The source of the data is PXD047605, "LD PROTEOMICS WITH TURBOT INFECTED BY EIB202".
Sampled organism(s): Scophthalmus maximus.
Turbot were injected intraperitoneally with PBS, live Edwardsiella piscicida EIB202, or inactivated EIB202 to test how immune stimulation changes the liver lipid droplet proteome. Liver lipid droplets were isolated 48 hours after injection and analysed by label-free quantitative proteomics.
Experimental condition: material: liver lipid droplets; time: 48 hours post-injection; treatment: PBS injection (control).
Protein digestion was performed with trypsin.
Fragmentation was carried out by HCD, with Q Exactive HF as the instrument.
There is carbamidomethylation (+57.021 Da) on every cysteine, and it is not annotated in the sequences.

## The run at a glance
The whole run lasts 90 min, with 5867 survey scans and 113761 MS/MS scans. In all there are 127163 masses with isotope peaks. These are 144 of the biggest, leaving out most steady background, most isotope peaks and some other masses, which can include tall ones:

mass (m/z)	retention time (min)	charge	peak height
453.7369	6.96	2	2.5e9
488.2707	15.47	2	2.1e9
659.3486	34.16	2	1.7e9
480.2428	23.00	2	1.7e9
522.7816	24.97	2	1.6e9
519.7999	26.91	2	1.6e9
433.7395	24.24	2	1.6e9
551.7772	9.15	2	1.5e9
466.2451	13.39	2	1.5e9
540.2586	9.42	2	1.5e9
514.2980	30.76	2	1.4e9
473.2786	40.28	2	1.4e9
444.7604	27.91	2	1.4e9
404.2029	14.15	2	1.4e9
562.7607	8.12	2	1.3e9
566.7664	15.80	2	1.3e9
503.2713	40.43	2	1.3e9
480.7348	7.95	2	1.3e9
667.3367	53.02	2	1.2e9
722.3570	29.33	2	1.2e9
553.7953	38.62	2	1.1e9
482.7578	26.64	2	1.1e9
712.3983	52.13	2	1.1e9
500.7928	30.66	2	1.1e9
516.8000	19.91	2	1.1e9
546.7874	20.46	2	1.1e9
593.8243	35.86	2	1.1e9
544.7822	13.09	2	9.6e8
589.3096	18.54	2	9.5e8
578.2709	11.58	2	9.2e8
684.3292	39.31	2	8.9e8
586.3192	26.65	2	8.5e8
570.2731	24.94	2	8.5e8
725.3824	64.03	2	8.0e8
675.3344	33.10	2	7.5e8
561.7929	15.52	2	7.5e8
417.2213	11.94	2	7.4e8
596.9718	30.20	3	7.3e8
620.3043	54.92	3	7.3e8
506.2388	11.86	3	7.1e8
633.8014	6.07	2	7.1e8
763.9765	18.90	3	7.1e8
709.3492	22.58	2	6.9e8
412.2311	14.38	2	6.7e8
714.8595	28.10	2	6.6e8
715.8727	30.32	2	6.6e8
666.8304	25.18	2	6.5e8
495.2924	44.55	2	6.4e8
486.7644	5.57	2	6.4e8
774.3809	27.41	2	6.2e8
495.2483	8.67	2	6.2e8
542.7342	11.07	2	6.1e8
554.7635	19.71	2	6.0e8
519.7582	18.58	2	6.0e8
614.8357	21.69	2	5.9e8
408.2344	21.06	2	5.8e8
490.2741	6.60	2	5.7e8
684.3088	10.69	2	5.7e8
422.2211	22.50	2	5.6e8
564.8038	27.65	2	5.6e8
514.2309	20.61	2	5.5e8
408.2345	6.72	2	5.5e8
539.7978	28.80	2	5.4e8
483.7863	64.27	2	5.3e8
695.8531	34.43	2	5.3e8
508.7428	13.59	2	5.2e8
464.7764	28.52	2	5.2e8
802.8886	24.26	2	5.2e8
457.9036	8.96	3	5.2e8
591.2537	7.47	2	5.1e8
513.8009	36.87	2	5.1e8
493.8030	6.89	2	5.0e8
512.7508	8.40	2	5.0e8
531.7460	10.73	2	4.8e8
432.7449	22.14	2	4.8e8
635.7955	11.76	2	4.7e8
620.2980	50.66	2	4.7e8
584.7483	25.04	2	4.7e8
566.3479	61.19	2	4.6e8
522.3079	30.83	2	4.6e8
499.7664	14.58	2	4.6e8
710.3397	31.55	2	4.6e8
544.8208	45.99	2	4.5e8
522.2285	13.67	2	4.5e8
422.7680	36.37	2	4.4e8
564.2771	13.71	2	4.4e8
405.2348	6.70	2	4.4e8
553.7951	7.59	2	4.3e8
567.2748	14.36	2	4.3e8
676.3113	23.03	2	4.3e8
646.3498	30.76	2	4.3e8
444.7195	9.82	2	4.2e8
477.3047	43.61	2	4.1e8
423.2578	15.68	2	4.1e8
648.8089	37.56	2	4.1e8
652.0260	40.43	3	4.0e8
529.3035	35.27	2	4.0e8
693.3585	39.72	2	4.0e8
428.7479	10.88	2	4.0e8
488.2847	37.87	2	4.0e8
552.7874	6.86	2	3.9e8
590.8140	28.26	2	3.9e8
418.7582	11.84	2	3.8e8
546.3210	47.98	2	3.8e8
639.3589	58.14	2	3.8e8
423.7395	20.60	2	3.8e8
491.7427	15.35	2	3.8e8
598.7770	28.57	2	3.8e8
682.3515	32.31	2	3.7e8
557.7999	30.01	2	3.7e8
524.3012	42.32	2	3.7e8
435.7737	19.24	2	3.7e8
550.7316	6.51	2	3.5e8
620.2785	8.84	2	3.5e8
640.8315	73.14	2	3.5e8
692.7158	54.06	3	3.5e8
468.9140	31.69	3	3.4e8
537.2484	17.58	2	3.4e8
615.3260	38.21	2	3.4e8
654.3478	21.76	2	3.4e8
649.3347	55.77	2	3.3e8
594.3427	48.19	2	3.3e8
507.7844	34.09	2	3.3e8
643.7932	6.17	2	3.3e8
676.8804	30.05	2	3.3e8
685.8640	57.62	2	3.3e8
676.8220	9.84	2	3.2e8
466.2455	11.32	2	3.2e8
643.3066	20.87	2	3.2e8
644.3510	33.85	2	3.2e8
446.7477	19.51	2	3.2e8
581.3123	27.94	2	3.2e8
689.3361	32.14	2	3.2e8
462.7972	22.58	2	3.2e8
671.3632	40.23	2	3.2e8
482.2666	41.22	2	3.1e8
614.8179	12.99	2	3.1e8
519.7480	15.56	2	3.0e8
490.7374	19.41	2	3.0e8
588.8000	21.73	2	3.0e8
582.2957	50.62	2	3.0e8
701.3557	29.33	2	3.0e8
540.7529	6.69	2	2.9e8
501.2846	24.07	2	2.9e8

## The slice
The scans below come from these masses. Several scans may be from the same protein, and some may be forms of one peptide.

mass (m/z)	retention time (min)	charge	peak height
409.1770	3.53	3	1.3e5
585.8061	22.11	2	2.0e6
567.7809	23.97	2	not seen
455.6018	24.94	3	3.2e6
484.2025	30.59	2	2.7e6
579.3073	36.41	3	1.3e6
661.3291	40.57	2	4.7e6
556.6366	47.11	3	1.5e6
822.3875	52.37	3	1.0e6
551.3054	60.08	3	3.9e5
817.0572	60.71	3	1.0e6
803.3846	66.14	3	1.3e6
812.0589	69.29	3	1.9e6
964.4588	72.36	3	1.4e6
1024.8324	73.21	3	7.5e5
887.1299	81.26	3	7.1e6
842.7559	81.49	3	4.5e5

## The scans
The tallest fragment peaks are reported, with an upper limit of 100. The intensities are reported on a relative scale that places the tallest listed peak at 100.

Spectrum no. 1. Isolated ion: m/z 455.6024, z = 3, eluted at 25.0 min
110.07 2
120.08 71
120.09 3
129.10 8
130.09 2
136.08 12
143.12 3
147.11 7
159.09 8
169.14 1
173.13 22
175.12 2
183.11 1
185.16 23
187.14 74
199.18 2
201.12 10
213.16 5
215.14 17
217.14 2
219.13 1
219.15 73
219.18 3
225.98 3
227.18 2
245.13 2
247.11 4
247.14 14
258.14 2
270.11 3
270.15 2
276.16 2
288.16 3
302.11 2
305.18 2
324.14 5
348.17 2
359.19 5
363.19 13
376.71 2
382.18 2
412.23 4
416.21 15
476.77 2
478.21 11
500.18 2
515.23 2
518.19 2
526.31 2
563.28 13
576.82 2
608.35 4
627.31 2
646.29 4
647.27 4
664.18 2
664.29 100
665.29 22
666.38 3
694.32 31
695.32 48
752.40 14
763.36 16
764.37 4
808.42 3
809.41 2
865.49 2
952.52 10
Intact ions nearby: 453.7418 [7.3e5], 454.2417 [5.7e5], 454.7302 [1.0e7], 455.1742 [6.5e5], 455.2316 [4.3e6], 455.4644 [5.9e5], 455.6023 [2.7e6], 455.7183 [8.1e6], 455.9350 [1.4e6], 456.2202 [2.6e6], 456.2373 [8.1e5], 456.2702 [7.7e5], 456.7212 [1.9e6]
Proposed sequence: LVTVSLSGPVHQK
Confidence: fairly high
Could also be: nothing close
Fragment ions: a2 at 185.16, y7 at 752.40, y9 at 952.52, y1-H2O at 129.10, y1 at 147.11, b2 at 213.16, y5 at 608.35, y3 at 412.23, y1-NH3 at 130.09, y7++ at 376.71, y8 at 865.49, y9++ at 476.77, y2-NH3 at 258.14, imm. H at 110.07, y11++ at 576.82, y10++ at 526.31

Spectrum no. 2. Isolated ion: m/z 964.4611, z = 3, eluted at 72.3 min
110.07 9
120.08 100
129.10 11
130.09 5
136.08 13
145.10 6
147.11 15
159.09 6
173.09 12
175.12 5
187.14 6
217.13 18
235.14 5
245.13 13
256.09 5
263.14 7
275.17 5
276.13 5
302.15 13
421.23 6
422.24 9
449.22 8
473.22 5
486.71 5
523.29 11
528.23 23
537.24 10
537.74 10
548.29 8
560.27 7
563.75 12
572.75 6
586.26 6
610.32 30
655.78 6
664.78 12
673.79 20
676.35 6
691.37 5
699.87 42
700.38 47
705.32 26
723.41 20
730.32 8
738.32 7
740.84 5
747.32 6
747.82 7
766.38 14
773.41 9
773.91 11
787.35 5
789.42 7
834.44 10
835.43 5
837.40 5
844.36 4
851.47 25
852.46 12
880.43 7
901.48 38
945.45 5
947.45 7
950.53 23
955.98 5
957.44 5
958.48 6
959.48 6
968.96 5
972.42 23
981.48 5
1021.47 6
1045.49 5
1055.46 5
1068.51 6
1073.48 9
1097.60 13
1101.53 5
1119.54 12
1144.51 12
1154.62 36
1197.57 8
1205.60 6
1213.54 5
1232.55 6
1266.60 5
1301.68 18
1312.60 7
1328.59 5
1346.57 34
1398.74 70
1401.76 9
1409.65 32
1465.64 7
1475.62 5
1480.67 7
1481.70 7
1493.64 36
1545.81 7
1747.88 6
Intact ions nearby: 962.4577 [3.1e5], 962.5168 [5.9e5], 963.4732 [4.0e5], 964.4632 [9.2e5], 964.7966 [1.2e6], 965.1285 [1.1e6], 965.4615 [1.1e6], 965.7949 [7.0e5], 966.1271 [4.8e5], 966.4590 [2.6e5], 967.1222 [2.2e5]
Proposed sequence: TAFHEGSGGQTASDFPFGFVQLSTFQK
Confidence: high
Could also be: nothing close
Fragment ions: imm. F at 120.08, y12 at 1398.74, y12++ 13C at 700.38, y12++ at 699.87, y10 at 1154.62, b15 at 1493.64, b14 at 1346.57, y5 at 610.32, y7 at 851.47, b11-H2O++ at 528.23, y8 at 950.53, b10 at 972.42, y6 at 723.41, b14++ at 673.79, y11 at 1301.68, internal FP-CO at 217.13, y1 at 147.11, y9 at 1097.60, b3-H2O at 302.15, internal FP at 245.13, b14-H2O++ at 664.78, b12-H2O++ at 563.75, b2 at 173.09, b12 at 1144.51, y13++ 13C at 773.91, y4 at 523.29, y1-H2O at 129.10, b11++ 13C at 537.74, b11++ at 537.24, y7-NH3 at 834.44, b11 at 1073.48, y13++ at 773.41, y3 at 422.24, imm. H at 110.07, b7 at 730.32, internal PFGFV at 548.29, internal FPFG at 449.22, b15-H2O++ at 738.32, a15 at 1465.64, y13 at 1545.81, b15++ 13C at 747.82, b5 at 586.26, a2 at 145.10, b15++ at 747.32, internal PFGFVQ at 676.35, b12++ at 572.75, y15 at 1747.88, y1-NH3 at 130.09, y2 at 275.17, y12-NH3++ at 691.37, b10++ at 486.71, b11-H2O at 1055.46, b15-H2O at 1475.62, internal FQ at 276.13, b8 at 787.35, b9 at 844.36

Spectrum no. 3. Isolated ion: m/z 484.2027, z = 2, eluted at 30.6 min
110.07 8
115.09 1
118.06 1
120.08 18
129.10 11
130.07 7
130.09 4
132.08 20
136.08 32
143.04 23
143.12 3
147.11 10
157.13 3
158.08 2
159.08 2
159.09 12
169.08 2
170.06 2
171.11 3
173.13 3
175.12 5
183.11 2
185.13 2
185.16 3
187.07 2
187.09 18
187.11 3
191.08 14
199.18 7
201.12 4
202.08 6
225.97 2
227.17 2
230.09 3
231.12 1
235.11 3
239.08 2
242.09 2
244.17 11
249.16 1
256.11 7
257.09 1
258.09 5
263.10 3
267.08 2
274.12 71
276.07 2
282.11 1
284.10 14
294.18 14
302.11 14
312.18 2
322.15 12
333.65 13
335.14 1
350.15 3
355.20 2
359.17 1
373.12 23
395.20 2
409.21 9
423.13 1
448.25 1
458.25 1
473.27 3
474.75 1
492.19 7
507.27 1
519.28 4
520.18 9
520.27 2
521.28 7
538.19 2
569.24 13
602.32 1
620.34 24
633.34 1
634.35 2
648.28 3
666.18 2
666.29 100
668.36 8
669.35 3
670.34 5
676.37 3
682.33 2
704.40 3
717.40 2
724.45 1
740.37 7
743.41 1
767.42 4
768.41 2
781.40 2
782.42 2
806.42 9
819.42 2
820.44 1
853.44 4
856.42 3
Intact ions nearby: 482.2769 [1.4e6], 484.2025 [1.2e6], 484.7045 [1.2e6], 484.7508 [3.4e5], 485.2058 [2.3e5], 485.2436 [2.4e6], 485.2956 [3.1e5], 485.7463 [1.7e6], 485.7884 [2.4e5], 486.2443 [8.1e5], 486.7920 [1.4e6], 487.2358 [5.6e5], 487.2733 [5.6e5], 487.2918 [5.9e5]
Proposed sequence: DWPCDFK
Confidence: high
Could also be: nothing close
Fragment ions: y5 at 666.29, a2 at 274.12, internal PCD at 373.12, imm. F at 120.08, b2 at 302.11, b2-H2O at 284.10, y2 at 294.18, y4 at 569.24, y5++ at 333.65, imm. W at 159.09, y1-H2O at 129.10, y1 at 147.11, y3 at 409.21, internal PCDF at 520.18, internal PC at 258.09, y1-NH3 at 130.09, internal DF at 263.10, y5-H2O at 648.28, internal DF-CO at 235.11, internal PC-CO at 230.09, internal CD at 276.07, internal CDF at 423.13

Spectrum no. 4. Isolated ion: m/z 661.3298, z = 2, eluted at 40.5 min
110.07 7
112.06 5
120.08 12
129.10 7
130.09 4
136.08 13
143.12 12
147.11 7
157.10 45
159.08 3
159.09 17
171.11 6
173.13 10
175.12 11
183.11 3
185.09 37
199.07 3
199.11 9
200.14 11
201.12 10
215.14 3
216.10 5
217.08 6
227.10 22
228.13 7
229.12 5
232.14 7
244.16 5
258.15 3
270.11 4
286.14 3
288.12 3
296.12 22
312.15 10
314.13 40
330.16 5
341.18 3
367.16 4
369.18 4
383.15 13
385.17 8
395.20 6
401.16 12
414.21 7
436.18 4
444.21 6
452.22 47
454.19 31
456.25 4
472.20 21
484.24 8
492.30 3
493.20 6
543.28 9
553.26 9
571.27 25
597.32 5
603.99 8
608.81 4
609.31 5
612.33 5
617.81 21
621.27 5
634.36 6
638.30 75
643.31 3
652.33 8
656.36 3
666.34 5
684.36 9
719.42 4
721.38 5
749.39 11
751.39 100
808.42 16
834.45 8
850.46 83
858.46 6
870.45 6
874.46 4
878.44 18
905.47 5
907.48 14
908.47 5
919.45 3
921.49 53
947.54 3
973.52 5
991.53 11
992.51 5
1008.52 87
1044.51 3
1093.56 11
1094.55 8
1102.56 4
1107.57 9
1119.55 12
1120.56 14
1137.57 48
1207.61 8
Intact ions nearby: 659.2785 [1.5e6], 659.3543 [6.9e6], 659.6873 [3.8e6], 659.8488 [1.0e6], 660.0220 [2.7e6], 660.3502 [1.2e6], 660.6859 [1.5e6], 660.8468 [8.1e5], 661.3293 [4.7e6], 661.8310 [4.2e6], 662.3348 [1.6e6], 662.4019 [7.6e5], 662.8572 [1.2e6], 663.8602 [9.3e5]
Proposed sequence: SPESAVLWGYGR
Confidence: high
Could also be: nothing close
Fragment ions: y6 at 751.39, y9 at 1008.52, y7 at 850.46, y5 at 638.30, y8 at 921.49, y10 at 1137.57, y4 at 452.22, a2 at 157.10, b3 at 314.13, b2 at 185.09, b5-H2O at 454.19, b6 at 571.27, internal PE at 227.10, b3-H2O at 296.12, b5 at 472.20, y11++ at 617.81, imm. W at 159.09, b4-H2O at 383.15, imm. Y at 136.08, b4 at 401.16, y10-H2O at 1119.55, internal AV-CO at 143.12, y1 at 175.12, a6 at 543.28, internal PE-CO at 199.11, b6-H2O at 553.26, b7 at 684.36, internal PESA at 385.17, prec-H2O++ at 652.33, internal PESAV at 484.24, y2 at 232.14, a5 at 444.21, y3 at 395.20, internal ES at 217.08, internal AV at 171.11, b7-H2O at 666.34, internal PESAVL at 597.32, y11-H2O++ 13C at 609.31, y5-NH3 at 621.27, y11-H2O++ at 608.81, internal ESA-H2O at 270.11, a7 at 656.36, internal ES-H2O at 199.07, internal SA at 159.08, internal SAV at 258.15, internal ESA at 288.12
Another precursor seems to contribute: ISEIEDGAFLAR [z=2] - b2 at 201.12, b3 at 330.16, y7 at 749.39, y8 at 878.44, y10 at 1120.56

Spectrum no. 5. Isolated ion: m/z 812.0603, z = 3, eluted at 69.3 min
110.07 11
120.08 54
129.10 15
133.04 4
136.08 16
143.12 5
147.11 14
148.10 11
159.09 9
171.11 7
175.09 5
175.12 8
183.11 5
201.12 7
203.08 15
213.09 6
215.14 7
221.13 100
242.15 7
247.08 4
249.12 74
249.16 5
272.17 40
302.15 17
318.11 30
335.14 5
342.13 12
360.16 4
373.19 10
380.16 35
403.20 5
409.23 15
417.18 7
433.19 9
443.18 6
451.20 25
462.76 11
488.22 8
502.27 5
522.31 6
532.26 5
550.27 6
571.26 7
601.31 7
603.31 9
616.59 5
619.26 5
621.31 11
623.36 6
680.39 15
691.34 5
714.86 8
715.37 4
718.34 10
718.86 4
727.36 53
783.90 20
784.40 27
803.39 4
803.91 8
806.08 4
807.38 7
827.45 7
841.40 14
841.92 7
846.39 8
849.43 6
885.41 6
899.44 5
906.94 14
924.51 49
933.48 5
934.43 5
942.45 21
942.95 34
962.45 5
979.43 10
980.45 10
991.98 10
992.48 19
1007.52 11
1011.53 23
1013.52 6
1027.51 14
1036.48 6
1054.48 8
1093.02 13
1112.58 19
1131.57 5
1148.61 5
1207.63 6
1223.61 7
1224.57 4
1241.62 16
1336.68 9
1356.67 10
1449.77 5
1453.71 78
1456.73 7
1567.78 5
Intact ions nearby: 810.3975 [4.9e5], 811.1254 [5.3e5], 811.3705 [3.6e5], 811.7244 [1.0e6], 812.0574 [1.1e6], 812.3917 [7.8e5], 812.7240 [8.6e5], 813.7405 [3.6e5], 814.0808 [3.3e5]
Proposed sequence: TFMAVAMDLPDETSPFGTIHPR at M+1
Confidence: high
Could also be: nothing close
Fragment ions: a2 at 221.13, y13 at 1453.71, b2 at 249.12, imm. F at 120.08, y13++ at 727.36, y8 at 924.51, y2 at 272.17, b3 at 380.16, y17++ 13C at 942.95, internal AMD at 318.11, y14++ 13C at 784.40, b4 at 451.20, y9 at 1011.53, y17++ at 942.45, y14++ at 783.90, y18++ 13C at 992.48, y10 at 1112.58, internal MAV at 302.15, y11 at 1241.62, internal MA at 203.08, y6 at 680.39, y3 at 409.23, y19++ at 1027.51, y16++ at 906.94, y15++ at 841.40, y20++ at 1093.02, internal PDE at 342.13, b6 at 621.31, y8++ at 462.76, imm. H at 110.07, b9 at 980.45, y13-H2O++ at 718.34, y18++ at 991.98, internal MAVA at 373.19, y12 at 1356.67, b4-H2O at 433.19, y1 at 175.12, y7 at 827.45, internal AVA at 242.15, y11-H2O at 1223.61, internal VAMD at 417.18, internal AV at 171.11, internal TI at 215.14, y5 at 623.36, internal PDET at 443.18, b5 at 550.27, internal PD at 213.09, y4 at 522.31, b5-H2O at 532.26, internal MA-CO at 175.09, b9-H2O at 962.45, internal AV-CO at 143.12, internal MD at 247.08, internal MDL at 360.16

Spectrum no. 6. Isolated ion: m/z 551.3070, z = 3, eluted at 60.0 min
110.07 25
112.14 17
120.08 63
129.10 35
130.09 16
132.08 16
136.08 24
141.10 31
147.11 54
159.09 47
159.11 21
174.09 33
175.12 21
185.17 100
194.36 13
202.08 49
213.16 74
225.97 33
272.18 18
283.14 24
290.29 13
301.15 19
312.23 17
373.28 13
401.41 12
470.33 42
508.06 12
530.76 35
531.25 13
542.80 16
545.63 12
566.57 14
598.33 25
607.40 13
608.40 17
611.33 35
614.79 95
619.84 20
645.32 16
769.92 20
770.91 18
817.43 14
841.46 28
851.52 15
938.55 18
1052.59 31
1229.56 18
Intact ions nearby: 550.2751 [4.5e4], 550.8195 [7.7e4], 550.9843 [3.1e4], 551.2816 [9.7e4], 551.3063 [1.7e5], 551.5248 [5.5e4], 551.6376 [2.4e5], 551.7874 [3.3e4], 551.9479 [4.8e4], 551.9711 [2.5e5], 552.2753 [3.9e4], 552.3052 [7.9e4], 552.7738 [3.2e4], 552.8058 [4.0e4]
Proposed sequence: NSVLWNSMIHPLLK
Confidence: high
Could also be: nothing close
Fragment ions: y1 at 147.11, b2 at 202.08, imm. W at 159.09, y4 at 470.33, y10-NH3++ at 611.33, y1-H2O at 129.10, a2 at 174.09, y9 at 1052.59, imm. H at 110.07, b3-H2O at 283.14, y10++ at 619.84, b3 at 301.15, y8 at 938.55, y1-NH3 at 130.09, y7 at 851.52, y3 at 373.28, y5 at 607.40, prec-NH3+++ at 545.63

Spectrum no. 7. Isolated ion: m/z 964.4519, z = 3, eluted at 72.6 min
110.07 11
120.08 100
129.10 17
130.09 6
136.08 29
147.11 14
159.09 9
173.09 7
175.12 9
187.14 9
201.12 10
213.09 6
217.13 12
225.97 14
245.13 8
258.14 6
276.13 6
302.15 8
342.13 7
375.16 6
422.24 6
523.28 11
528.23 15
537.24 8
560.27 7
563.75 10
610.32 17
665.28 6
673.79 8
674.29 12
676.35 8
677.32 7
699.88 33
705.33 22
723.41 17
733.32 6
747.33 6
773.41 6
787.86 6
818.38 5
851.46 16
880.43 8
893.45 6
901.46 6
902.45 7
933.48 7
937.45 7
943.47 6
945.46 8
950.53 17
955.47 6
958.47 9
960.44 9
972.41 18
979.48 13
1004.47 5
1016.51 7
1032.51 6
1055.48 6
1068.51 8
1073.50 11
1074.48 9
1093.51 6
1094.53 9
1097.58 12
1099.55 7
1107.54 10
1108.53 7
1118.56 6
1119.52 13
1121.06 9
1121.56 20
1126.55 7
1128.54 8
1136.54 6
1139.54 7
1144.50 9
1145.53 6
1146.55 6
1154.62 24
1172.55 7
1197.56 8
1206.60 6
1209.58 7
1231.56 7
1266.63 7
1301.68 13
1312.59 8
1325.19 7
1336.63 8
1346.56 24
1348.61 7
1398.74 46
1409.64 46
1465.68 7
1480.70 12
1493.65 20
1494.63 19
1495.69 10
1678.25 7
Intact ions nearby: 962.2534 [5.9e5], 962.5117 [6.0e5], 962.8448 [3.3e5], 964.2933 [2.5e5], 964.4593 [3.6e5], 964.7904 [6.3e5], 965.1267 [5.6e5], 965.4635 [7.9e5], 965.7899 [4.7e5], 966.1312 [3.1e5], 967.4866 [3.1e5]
The same precursor as scan 2 and at about the same time. Shared peaks include scan 2's y7, y8, y9, y10, y11, y12, y12++ and y13++.
Proposed sequence: TAFHEGSGGQTASDFPFGFVQLSTFQK
Confidence: fairly high
Could also be: nothing close
Fragment ions: imm. F at 120.08, y12 at 1398.74, y12++ at 699.88, b14 at 1346.56, y10 at 1154.62, b15 at 1493.65, b10 at 972.41, y8 at 950.53, y5 at 610.32, y1-H2O at 129.10, y6 at 723.41, y7 at 851.46, b11-H2O++ at 528.23, y1 at 147.11, y11 at 1301.68, internal FP-CO at 217.13, y9 at 1097.58, b14++ 13C at 674.29, y4 at 523.28, imm. H at 110.07, internal LS at 201.12, b12-H2O++ at 563.75, prec-H2O+++ at 958.47, b12 at 1144.50, b11++ at 537.24, b14++ at 673.79, internal FP at 245.13, internal PFGFVQ at 676.35, b3-H2O at 302.15, b13 at 1231.56, b2 at 173.09, y23-NH3++ at 1209.58, y1-NH3 at 130.09, y16-NH3++ at 901.46, y13++ at 773.41, internal FQ at 276.13, b15++ at 747.33, y3 at 422.24, y2-NH3 at 258.14

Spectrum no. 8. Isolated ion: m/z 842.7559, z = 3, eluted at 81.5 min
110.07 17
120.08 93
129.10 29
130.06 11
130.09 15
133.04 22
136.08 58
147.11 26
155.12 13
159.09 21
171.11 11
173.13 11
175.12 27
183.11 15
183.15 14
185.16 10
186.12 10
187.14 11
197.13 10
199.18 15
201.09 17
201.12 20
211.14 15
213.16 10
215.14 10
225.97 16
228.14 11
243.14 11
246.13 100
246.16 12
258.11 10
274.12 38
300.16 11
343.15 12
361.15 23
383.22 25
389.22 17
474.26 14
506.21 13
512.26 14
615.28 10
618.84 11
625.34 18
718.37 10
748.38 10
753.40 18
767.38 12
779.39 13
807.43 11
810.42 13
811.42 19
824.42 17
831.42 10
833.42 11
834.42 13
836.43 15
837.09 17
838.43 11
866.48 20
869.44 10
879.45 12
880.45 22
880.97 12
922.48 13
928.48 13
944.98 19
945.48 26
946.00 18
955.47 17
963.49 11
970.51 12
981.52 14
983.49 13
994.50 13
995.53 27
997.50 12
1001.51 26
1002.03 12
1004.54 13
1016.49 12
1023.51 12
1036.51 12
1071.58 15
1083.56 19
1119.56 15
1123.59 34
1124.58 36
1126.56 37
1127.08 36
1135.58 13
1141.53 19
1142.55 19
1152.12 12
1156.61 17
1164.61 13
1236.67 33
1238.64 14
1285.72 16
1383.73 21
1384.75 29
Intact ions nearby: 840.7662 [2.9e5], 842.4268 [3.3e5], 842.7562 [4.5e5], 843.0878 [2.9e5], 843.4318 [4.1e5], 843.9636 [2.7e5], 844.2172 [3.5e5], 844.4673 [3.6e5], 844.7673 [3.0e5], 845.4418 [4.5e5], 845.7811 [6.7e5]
Proposed sequence: CLSYLEFTQFLQELQLEHAR at M+1
Confidence: high
Could also be: nothing close
Fragment ions: a2 at 246.13, imm. F at 120.08, imm. Y at 136.08, b2 at 274.12, y18++ at 1126.56, y9 at 1123.59, y10 at 1236.67, y1 at 175.12, y8 at 995.53, y16++ at 1001.51, y15++ 13C at 945.48, y3 at 383.22, b3 at 361.15, y14++ at 880.45, a1 at 133.04, y11 at 1383.73, internal LS at 201.12, y7 at 866.48, y15++ at 944.98, y6 at 753.40, y5 at 625.34, internal QFL at 389.22, imm. H at 110.07, prec-H2O+++ at 836.43, internal LS-H2O at 183.11, y4 at 512.26, b4-H2O at 506.21, b3-H2O at 343.15, y2 at 246.16, internal LS-CO at 173.13, internal LE at 243.14, y10++ at 618.84, internal LE-CO at 215.14, internal QE at 258.11

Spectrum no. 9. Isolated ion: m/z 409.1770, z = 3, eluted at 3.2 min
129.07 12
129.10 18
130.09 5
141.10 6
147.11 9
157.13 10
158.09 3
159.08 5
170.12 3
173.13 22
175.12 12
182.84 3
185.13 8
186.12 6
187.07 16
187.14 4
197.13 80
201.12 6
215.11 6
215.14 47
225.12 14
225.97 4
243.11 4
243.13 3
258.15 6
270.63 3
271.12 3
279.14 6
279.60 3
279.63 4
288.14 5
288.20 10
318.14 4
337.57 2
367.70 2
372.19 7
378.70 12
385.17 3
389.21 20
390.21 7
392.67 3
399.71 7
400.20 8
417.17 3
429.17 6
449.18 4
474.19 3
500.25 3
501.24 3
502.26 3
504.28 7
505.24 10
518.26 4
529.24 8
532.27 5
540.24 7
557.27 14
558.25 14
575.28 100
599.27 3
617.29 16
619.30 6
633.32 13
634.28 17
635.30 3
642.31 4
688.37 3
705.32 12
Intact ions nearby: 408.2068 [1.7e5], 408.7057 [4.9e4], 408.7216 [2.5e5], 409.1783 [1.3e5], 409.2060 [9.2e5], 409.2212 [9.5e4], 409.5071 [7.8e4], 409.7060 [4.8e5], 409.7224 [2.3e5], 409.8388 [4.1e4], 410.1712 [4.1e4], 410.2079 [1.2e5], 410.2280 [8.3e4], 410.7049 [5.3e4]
Proposed sequence: not identified

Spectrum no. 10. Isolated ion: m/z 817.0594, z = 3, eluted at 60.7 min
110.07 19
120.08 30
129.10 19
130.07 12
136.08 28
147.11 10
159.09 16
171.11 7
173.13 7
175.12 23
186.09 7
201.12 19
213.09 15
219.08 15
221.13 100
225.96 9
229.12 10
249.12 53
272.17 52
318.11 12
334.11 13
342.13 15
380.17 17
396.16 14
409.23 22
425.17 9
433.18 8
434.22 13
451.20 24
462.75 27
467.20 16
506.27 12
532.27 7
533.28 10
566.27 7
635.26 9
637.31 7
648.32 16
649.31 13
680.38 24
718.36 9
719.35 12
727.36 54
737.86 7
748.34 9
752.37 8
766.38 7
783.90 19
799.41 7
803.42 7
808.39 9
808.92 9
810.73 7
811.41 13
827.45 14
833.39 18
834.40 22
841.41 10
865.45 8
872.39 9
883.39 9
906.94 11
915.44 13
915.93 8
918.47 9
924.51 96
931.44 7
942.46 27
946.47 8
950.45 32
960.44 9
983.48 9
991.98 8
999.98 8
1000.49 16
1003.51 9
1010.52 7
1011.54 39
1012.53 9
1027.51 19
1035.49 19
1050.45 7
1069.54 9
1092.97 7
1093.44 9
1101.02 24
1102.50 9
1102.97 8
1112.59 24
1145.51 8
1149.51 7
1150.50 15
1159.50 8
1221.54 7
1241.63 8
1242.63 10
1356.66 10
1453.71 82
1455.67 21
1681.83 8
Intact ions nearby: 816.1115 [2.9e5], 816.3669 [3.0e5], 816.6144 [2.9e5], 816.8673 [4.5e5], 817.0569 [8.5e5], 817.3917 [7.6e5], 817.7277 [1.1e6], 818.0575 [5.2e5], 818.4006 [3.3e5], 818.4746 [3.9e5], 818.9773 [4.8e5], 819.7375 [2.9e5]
Proposed sequence: TFM(ox)AVAMDLPDETSPFGTIHPR
Confidence: high
Could also be: nothing close
Fragment ions: a2 at 221.13, y8 at 924.51, y13 at 1453.71, y13++ at 727.36, b2 at 249.12, y2 at 272.17, y9 at 1011.54, imm. F at 120.08, y8++ at 462.75, y17++ at 942.46, y10 at 1112.59, y6 at 680.38, y20++ at 1101.02, y1 at 175.12, y3 at 409.23, imm. H at 110.07, y14++ at 783.90, y19++ at 1027.51, b4 at 467.20, internal M(ox)A at 219.08, internal PD at 213.09, internal PDE at 342.13, b3 at 396.16, y7 at 827.45, y9++ at 506.27, internal AMD at 318.11, y16++ at 906.94, y11 13C at 1242.63, y15++ at 841.41, y12 at 1356.66, y18-NH3++ at 983.48, y13-H2O++ at 718.36, y18++ at 991.98, y15 at 1681.83, y11 at 1241.63, b6 at 637.31, b5 at 566.27, internal AV at 171.11
Another precursor seems to contribute: VEVYHEDSWGTVCDDHWSIINADVVCR [z=4] - b2 at 229.12, y3 at 434.22, y5 at 648.32, y6 at 719.35, y7 at 833.39

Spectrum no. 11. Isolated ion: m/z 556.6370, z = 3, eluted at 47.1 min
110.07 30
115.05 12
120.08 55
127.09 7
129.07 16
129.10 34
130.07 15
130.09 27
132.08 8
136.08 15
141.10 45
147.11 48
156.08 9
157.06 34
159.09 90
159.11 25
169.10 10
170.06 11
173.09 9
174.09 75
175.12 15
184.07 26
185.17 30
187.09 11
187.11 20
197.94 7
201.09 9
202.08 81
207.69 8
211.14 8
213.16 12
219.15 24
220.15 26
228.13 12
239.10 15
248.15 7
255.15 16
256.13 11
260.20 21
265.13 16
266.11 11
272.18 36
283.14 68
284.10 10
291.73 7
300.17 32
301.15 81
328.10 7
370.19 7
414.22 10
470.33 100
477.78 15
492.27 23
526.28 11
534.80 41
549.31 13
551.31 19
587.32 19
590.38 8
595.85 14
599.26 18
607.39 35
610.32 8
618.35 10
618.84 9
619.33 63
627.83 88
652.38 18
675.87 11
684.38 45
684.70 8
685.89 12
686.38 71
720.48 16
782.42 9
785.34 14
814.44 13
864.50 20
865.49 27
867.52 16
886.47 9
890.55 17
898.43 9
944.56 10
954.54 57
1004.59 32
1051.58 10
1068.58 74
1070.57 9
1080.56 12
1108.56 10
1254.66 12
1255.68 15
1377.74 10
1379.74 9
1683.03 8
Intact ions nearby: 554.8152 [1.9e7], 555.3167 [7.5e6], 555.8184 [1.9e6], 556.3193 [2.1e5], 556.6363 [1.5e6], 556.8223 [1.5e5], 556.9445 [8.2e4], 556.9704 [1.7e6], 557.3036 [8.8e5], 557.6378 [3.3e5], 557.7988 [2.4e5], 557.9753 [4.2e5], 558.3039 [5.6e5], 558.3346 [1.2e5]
Against scan 6, this peptide measures about 15.99 Da heavier. Shared peaks include that scan's b2, b3, y1, y4 and y5. Shifted by that mass, divided by the ion's charge: that scan's y7 to 867.52, y8 to 954.54, y9 to 1068.58, y10++ to 627.83.
Proposed sequence: NSVLWNSM(ox)IHPLLK
Confidence: high
Could also be: nothing close
Fragment ions: y4 at 470.33, imm. W at 159.09, y10++ at 627.83, b2 at 202.08, b3 at 301.15, a2 at 174.09, y9 at 1068.58, b3-H2O at 283.14, y10-NH3++ at 619.33, y8 at 954.54, y1 at 147.11, y11++ at 684.38, y9++ at 534.80, y5 at 607.39, y1-H2O at 129.10, y9-CH4SO at 1004.59, internal VL-CO at 185.17, imm. H at 110.07, y1-NH3 at 130.09, b2-H2O at 184.07, internal SV-CO at 159.11, y2 at 260.20, internal SV at 187.11, y11-CH4SO++ at 652.38, y8-CH4SO at 890.55, y7 at 867.52, y6 at 720.48, y8++ at 477.78, y10 13C at 1255.68, y10 at 1254.66, internal VL at 213.16, y11-NH3++ at 675.87, y9-NH3++ at 526.28, internal SV-H2O at 169.10, y9-NH3 at 1051.58, y10-H2O++ at 618.84, internal PL at 211.14

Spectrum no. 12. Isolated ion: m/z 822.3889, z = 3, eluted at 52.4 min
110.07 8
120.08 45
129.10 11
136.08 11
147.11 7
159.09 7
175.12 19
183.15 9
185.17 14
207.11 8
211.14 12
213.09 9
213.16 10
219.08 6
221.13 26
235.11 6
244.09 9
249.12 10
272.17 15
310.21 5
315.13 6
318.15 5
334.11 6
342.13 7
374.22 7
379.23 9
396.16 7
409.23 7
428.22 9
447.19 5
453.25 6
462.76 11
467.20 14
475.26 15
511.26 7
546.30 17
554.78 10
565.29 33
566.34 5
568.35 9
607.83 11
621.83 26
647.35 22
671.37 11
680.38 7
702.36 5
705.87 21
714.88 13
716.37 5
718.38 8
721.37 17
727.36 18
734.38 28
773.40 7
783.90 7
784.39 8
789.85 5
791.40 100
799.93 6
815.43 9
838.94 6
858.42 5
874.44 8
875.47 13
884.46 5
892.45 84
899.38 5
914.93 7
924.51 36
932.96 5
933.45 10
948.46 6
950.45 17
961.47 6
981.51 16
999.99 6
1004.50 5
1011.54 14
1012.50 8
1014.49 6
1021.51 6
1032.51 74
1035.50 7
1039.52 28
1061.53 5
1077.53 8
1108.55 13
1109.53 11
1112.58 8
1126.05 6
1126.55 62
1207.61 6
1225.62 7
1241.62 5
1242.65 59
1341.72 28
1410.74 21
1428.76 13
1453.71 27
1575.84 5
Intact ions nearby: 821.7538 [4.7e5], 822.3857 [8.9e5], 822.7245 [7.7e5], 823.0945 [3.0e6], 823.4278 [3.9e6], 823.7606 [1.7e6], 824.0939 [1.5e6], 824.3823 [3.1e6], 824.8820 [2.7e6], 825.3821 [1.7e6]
Compared with scan 10, the neutral mass is about 15.99 Da heavier. The peaks in common include that scan's y8, y8++, y9, y10, y11, y13, y13++ and y14++. Shifted by that mass, divided by the ion's charge: that scan's y16++ to 914.93, y17++ to 950.45, y18++ to 999.99, y19++ to 1035.50.
Proposed sequence: TFM(ox)AVAM(ox)DLPDETSPFGTIHPR
Confidence: high
Could also be: nothing close
Fragment ions: imm. F at 120.08, y8 at 924.51, y13 at 1453.71, a2 at 221.13, y1 at 175.12, y13++ at 727.36, y17++ at 950.45, y2 at 272.17, y9 at 1011.54, b4 at 467.20, y8++ at 462.76, b2 at 249.12, imm. H at 110.07, y10 at 1112.58, y19++ at 1035.50, y6 at 680.38, y14++ at 783.90, y16++ at 914.93, y3 at 409.23, internal PDE at 342.13, b3 at 396.16, internal AM(ox)D at 334.11, y18++ at 999.99, y11 at 1241.62, internal AM(ox)DL at 447.19, internal M(ox)AV at 318.15
Another precursor seems to contribute: AGDALVGHPDVPLVSFTGSTATAQR [z=3] - b3 at 244.09, b4 at 315.13, y3 at 374.22, b5 at 428.22, y4 at 475.26, y5 at 546.30, y6 at 647.35, b8 at 721.37, y7 at 734.38, y8 at 791.40, y9 at 892.45, b10 at 933.45, b11 at 1032.51, y10 at 1039.52, y11 at 1126.55, y12 at 1225.62, b13 at 1242.65, b14 at 1341.72

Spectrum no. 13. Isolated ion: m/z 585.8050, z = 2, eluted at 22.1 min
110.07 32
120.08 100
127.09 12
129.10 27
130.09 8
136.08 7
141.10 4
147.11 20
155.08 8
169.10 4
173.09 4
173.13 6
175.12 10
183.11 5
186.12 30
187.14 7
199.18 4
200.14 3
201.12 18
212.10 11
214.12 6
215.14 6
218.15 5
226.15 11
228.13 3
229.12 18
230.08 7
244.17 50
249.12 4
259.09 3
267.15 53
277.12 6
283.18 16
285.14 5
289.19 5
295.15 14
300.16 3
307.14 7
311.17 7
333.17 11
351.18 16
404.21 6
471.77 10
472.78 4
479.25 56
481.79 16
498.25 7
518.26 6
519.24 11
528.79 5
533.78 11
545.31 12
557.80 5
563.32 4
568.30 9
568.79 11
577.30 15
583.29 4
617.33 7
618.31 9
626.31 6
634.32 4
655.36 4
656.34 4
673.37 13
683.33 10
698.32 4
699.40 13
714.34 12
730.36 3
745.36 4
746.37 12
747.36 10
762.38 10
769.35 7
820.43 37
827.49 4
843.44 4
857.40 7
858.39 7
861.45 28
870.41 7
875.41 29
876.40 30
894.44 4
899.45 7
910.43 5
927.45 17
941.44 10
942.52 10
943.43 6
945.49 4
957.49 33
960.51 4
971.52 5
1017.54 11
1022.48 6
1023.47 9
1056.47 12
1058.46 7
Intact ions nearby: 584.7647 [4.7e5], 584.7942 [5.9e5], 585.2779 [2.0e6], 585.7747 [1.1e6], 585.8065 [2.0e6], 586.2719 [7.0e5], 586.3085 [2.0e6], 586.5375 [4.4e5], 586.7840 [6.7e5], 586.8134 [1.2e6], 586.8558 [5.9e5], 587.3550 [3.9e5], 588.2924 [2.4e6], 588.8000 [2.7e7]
Proposed sequence: NVHFQGPFPK
Confidence: high
Could also be: nothing close
Fragment ions: imm. F at 120.08, y8++ at 479.25, y2 at 244.17, y7 at 820.43, y8 at 957.49, imm. H at 110.07, a2 at 186.12, y1-H2O at 129.10, y1 at 147.11, b8 at 927.45, b3 at 351.18, prec-NH3++ at 577.30, y6 at 673.37, internal GP-CO at 127.09, y5 at 545.31, y2-H2O at 226.15, b3-H2O at 333.17, b6 at 683.33, internal GP at 155.08, y1-NH3 at 130.09, b4 at 498.25, a8 at 899.45, b5 at 626.31, b2 at 214.12, internal HF at 285.14, b8-NH3 at 910.43, y9++ at 528.79, y6-NH3 at 656.34
Another precursor seems to contribute: FFEEVNDAAK [z=2] - y2 at 218.15, y3 at 289.19, b2 at 295.15, y4 at 404.21, y5 at 518.26, y6 at 617.33, y7 at 746.37, y8 at 875.41, y9 at 1022.48

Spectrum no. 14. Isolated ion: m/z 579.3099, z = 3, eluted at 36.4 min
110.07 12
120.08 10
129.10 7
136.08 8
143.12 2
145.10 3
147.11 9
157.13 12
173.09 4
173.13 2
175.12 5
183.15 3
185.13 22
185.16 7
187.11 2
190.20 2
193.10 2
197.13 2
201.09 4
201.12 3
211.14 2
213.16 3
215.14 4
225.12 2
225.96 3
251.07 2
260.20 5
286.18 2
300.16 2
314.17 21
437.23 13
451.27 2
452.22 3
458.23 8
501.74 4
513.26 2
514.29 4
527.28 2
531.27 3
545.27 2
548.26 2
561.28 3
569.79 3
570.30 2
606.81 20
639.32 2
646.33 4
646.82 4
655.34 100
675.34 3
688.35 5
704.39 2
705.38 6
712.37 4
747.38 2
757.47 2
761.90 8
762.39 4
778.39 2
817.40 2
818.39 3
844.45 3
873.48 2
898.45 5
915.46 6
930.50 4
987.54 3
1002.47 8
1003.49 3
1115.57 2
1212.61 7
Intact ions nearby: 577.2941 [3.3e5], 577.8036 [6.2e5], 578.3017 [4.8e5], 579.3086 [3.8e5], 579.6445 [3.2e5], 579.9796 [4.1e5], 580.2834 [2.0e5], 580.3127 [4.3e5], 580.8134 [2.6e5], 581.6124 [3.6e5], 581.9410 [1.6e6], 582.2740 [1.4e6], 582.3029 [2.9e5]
Proposed sequence: IAELPPINAEHVGGYR
Confidence: high
Could also be: nothing close
Fragment ions: y12++ at 655.34, b2 at 185.13, b3 at 314.17, y11++ at 606.81, a2 at 157.13, imm. H at 110.07, imm. Y at 136.08, y9 at 1002.47, y11 at 1212.61, y1 at 175.12, y6 at 688.35, internal AE at 201.09, internal AE-CO at 173.09, y12-H2O++ at 646.33, y12-NH3++ at 646.82, y9++ at 501.74, internal LP-CO at 183.15, y4 at 452.22, y10 at 1115.57, y7 at 817.40, internal LP at 211.14, a3 at 286.18

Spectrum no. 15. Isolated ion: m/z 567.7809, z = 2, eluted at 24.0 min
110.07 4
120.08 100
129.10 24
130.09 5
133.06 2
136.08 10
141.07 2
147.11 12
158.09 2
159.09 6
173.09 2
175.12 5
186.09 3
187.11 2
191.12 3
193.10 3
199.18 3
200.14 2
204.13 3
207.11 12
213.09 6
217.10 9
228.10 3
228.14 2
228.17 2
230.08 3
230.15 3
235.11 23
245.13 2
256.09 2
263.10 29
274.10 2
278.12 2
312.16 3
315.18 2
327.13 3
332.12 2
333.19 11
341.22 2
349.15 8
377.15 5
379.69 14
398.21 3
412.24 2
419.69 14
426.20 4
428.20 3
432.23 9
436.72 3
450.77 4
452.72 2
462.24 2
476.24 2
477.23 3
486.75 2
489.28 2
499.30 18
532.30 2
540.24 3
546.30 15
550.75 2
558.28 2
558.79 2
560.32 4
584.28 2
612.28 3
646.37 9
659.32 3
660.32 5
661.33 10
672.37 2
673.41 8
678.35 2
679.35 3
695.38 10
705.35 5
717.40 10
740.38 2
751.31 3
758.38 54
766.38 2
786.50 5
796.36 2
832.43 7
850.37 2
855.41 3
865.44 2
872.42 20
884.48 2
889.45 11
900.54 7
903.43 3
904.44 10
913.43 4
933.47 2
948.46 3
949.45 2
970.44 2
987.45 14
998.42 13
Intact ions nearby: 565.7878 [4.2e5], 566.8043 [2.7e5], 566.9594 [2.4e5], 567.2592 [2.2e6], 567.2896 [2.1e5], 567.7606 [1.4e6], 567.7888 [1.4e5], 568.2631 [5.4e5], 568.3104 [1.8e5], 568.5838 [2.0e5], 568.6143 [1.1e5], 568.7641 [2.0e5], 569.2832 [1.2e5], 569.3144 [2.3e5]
Proposed sequence: GSTGDAFPNIR
Confidence: fairly high
Could also be: nothing close
Fragment ions: imm. F at 120.08, y8-NH3 at 872.42, y4 at 499.30, y8 at 889.45, y6 at 717.40, y5 at 646.37, y7 at 832.43, y1 at 175.12, b3-H2O at 228.10, y8-NH3++ at 436.72, y9-H2O++ at 486.75, y1-NH3 at 158.09, internal TGD-H2O at 256.09, internal TGD at 274.10
Another precursor seems to contribute: AYNLLKPMGK [z=2] - y1 at 147.11, y2 at 204.13, b2 at 235.11, b3 at 349.15, y4 at 432.23, b4 at 462.24, y5 at 560.32, y6 at 673.41, y8 at 900.54

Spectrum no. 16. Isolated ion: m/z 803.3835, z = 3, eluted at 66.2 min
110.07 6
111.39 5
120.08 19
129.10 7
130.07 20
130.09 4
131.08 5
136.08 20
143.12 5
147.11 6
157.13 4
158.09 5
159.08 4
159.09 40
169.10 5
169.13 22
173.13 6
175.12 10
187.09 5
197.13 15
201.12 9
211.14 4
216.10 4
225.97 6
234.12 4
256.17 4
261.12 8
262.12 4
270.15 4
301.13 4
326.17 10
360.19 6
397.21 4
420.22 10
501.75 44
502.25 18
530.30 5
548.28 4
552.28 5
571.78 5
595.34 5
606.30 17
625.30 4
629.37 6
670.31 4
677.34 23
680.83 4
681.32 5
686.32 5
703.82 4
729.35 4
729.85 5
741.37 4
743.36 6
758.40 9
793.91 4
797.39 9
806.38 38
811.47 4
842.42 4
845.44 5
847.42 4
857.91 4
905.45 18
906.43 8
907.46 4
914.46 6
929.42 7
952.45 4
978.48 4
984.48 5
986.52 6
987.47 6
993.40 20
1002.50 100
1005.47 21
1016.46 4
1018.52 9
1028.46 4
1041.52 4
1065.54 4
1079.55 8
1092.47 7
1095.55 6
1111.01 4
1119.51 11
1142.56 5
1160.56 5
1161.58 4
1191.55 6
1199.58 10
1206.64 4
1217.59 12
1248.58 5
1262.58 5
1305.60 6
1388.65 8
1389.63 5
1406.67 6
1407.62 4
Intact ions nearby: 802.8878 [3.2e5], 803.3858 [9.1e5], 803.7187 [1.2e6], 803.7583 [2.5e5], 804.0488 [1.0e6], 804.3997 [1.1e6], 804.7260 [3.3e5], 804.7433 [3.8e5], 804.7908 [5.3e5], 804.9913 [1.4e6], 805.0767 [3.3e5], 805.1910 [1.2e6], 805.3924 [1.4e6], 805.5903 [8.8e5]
Proposed sequence: YPVGLVESCWGGTPVEAWSSAR
Confidence: high
Could also be: nothing close
Fragment ions: y9 at 1002.50, y9++ at 501.75, imm. W at 159.09, y7 at 806.38, y6 at 677.34, internal PV-CO at 169.13, b9 at 1005.47, imm. Y at 136.08, y8 at 905.45, y5 at 606.30, internal PV at 197.13, y12 at 1217.59, internal PVE at 326.17, y4 at 420.22, y12-H2O at 1199.58, y1 at 175.12, b7 at 758.40, b2 at 261.12, b13-H2O at 1388.65, b9-H2O at 987.47, b12 at 1305.60, b6 at 629.37, b10 at 1191.55, b3 at 360.19, y10++ at 552.28, y11-H2O at 1142.56, y11-H2O++ at 571.78, b11 at 1248.58, y1-NH3 at 158.09, b5 at 530.30, internal GT-CO at 131.08, y11 at 1160.56, b8 at 845.44, y19-NH3++ at 1016.46, internal GGT at 216.10, internal GT at 159.08, internal PVEA at 397.21
Another precursor seems to contribute: IAALQSAGVVVSMSPAQLGSTM(ox)FK [z=3] - y1 at 147.11, b3 at 256.17, y6 at 686.32, b9 at 811.47, y10 at 1095.55

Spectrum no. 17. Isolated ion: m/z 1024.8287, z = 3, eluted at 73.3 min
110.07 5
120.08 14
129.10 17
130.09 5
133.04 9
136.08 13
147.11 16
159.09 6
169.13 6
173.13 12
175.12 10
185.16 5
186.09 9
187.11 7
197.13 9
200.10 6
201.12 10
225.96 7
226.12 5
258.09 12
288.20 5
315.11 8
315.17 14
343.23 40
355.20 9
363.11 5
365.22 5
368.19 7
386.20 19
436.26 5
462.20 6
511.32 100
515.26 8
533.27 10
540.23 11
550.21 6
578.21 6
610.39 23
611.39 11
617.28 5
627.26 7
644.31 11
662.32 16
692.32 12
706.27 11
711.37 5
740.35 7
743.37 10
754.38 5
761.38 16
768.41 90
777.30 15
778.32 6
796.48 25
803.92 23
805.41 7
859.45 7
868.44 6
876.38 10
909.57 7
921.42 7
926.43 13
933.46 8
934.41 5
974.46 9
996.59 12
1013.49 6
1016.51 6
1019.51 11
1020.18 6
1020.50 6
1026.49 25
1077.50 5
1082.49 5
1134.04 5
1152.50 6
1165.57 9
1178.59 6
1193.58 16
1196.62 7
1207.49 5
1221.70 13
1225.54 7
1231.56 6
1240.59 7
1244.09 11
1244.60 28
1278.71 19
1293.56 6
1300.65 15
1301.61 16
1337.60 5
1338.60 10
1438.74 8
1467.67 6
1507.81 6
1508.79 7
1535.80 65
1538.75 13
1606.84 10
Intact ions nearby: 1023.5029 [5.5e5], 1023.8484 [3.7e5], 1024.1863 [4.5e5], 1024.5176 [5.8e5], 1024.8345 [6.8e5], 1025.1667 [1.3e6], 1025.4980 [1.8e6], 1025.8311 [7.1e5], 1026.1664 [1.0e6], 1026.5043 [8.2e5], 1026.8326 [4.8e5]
Proposed sequence: SINAFEVCCSGIQAPCGPQSLWVPAPVK
Confidence: high
Could also be: nothing close
Fragment ions: y5 at 511.32, y14++ at 768.41, y14 at 1535.80, y3 at 343.23, y7 at 796.48, y6 at 610.39, y15++ at 803.92, b4 at 386.20, y12 at 1278.71, y1-H2O at 129.10, b6 at 662.32, b7 at 761.38, y1 at 147.11, b3 at 315.17, imm. F at 120.08, y11 at 1221.70, y9 at 996.59, internal PC at 258.09, a2 at 173.13, b6-H2O at 644.31, internal PCGPQ at 540.23, b2 at 201.12, b5 at 533.27, y15 at 1606.84, b7-H2O at 743.37, b12 at 1338.60, imm. C(cam) at 133.04, internal VP at 197.13, internal NA at 186.09, internal PCG at 315.11, b5-H2O at 515.26, y13 at 1438.74, b4-H2O at 368.19, b8 at 921.42, y16-NH3++ at 859.45, imm. W at 159.09, internal NAFE at 462.20, internal VP-CO at 169.13, internal QA at 200.10, y1-NH3 at 130.09, y13-NH3++ at 711.37, b11-H2O at 1207.49, internal VPAP at 365.22, internal PQ at 226.12

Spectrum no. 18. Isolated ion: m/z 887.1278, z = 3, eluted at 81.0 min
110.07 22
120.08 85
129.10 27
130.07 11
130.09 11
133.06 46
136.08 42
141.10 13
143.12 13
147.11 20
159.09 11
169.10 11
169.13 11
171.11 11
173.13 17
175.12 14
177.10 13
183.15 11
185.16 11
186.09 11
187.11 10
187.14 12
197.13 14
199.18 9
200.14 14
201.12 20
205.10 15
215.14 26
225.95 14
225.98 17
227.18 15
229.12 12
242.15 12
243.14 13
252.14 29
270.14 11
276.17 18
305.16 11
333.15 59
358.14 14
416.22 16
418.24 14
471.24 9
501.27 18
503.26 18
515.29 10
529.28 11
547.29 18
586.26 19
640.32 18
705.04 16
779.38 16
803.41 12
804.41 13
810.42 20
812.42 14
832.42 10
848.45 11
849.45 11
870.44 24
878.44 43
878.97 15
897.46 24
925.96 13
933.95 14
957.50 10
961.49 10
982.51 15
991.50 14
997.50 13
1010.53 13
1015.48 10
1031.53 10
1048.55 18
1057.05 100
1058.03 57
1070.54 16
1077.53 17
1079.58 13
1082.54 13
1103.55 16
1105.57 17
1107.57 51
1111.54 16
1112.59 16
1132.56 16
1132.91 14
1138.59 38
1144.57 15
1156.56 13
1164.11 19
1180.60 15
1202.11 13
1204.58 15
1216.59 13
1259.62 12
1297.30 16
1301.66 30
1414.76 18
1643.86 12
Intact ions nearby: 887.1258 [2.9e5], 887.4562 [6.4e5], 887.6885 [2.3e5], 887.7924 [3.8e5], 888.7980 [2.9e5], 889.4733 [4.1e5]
Proposed sequence: FGQITPMEIDILYQLSGLHSPSGR
Confidence: high
Could also be: nothing close
Fragment ions: y19++ at 1057.05, imm. F at 120.08, b3 at 333.15, y20++ at 1107.57, imm. Y at 136.08, y11 at 1138.59, y12 at 1301.66, y5++ at 252.14, y9 at 897.46, imm. H at 110.07, y8 at 810.42, internal PMEID at 586.26, y21++ at 1164.11, y13 at 1414.76, y5 at 503.26, b5 at 547.29, y6 at 640.32, y4 at 416.22, b10 at 1132.56, b19-NH3++ at 1070.54, b2 at 205.10, y1 at 175.12, internal PME at 358.14, a2 at 177.10, y10 at 1010.53, a3 at 305.16, b5-H2O at 529.28

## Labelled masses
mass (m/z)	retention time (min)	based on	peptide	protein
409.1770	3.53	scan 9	unknown	-
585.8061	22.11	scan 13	NVHFQGPFPK	Putative sialate O-acetylesterase (A0A2U9B5Z9)
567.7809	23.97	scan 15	GSTGDAFPNIR	Putative sialate O-acetylesterase (A0A2U9B5Z9)
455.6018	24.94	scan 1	LVTVSLSGPVHQK	Putative sialate O-acetylesterase (A0A2U9B5Z9)
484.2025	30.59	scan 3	DWPCDFK	Putative sialate O-acetylesterase (A0A2U9B5Z9)
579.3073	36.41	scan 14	IAELPPINAEHVGGYR	EF-hand domain-containing protein (A0A8D3CES9)
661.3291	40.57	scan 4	SPESAVLWGYGR	Putative sialate O-acetylesterase (A0A2U9B5Z9)
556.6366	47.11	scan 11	NSVLWNSM(ox)IHPLLK	Putative sialate O-acetylesterase (A0A2U9B5Z9)
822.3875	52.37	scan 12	TFM(ox)AVAM(ox)DLPDETSPFGTIHPR	Putative sialate O-acetylesterase (A0A2U9B5Z9)
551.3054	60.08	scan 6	NSVLWNSMIHPLLK	Putative sialate O-acetylesterase (A0A2U9B5Z9)
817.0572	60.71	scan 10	TFM(ox)AVAMDLPDETSPFGTIHPR	Putative sialate O-acetylesterase (A0A2U9B5Z9)
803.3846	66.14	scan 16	YPVGLVESCWGGTPVEAWSSAR	Putative sialate O-acetylesterase (A0A2U9B5Z9)
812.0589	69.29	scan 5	TFMAVAMDLPDETSPFGTIHPR at M+1	Putative sialate O-acetylesterase (A0A2U9B5Z9)
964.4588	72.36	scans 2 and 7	TAFHEGSGGQTASDFPFGFVQLSTFQK	Putative sialate O-acetylesterase (A0A2U9B5Z9)
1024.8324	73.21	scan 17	SINAFEVCCSGIQAPCGPQSLWVPAPVK	Putative sialate O-acetylesterase (A0A2U9B5Z9)
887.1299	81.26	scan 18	FGQITPMEIDILYQLSGLHSPSGR	EF-hand domain-containing protein (A0A8D3CES9)
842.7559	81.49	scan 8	CLSYLEFTQFLQELQLEHAR at M+1	EF-hand domain-containing protein (A0A8D3CES9)

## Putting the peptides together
- Scans 1, 2, 3, 4, 5, 6, 7, 10, 11, 12, 13, 15, 16 and 17: 10 peptides of Putative sialate O-acetylesterase (SMAX5B_000758, A0A2U9B5Z9). These scans cover residues 43-54, 58-70, 201-222, 247-260, 295-332, 350-371, 393-402, 424-451 and 480-486 of its 515 residues.
- Scans 8, 14 and 18: 3 peptides of EF-hand domain-containing protein (LOC118310936, A0A8D3CES9). These scans cover residues 167-186, 283-306 and 648-663 of its 705 residues.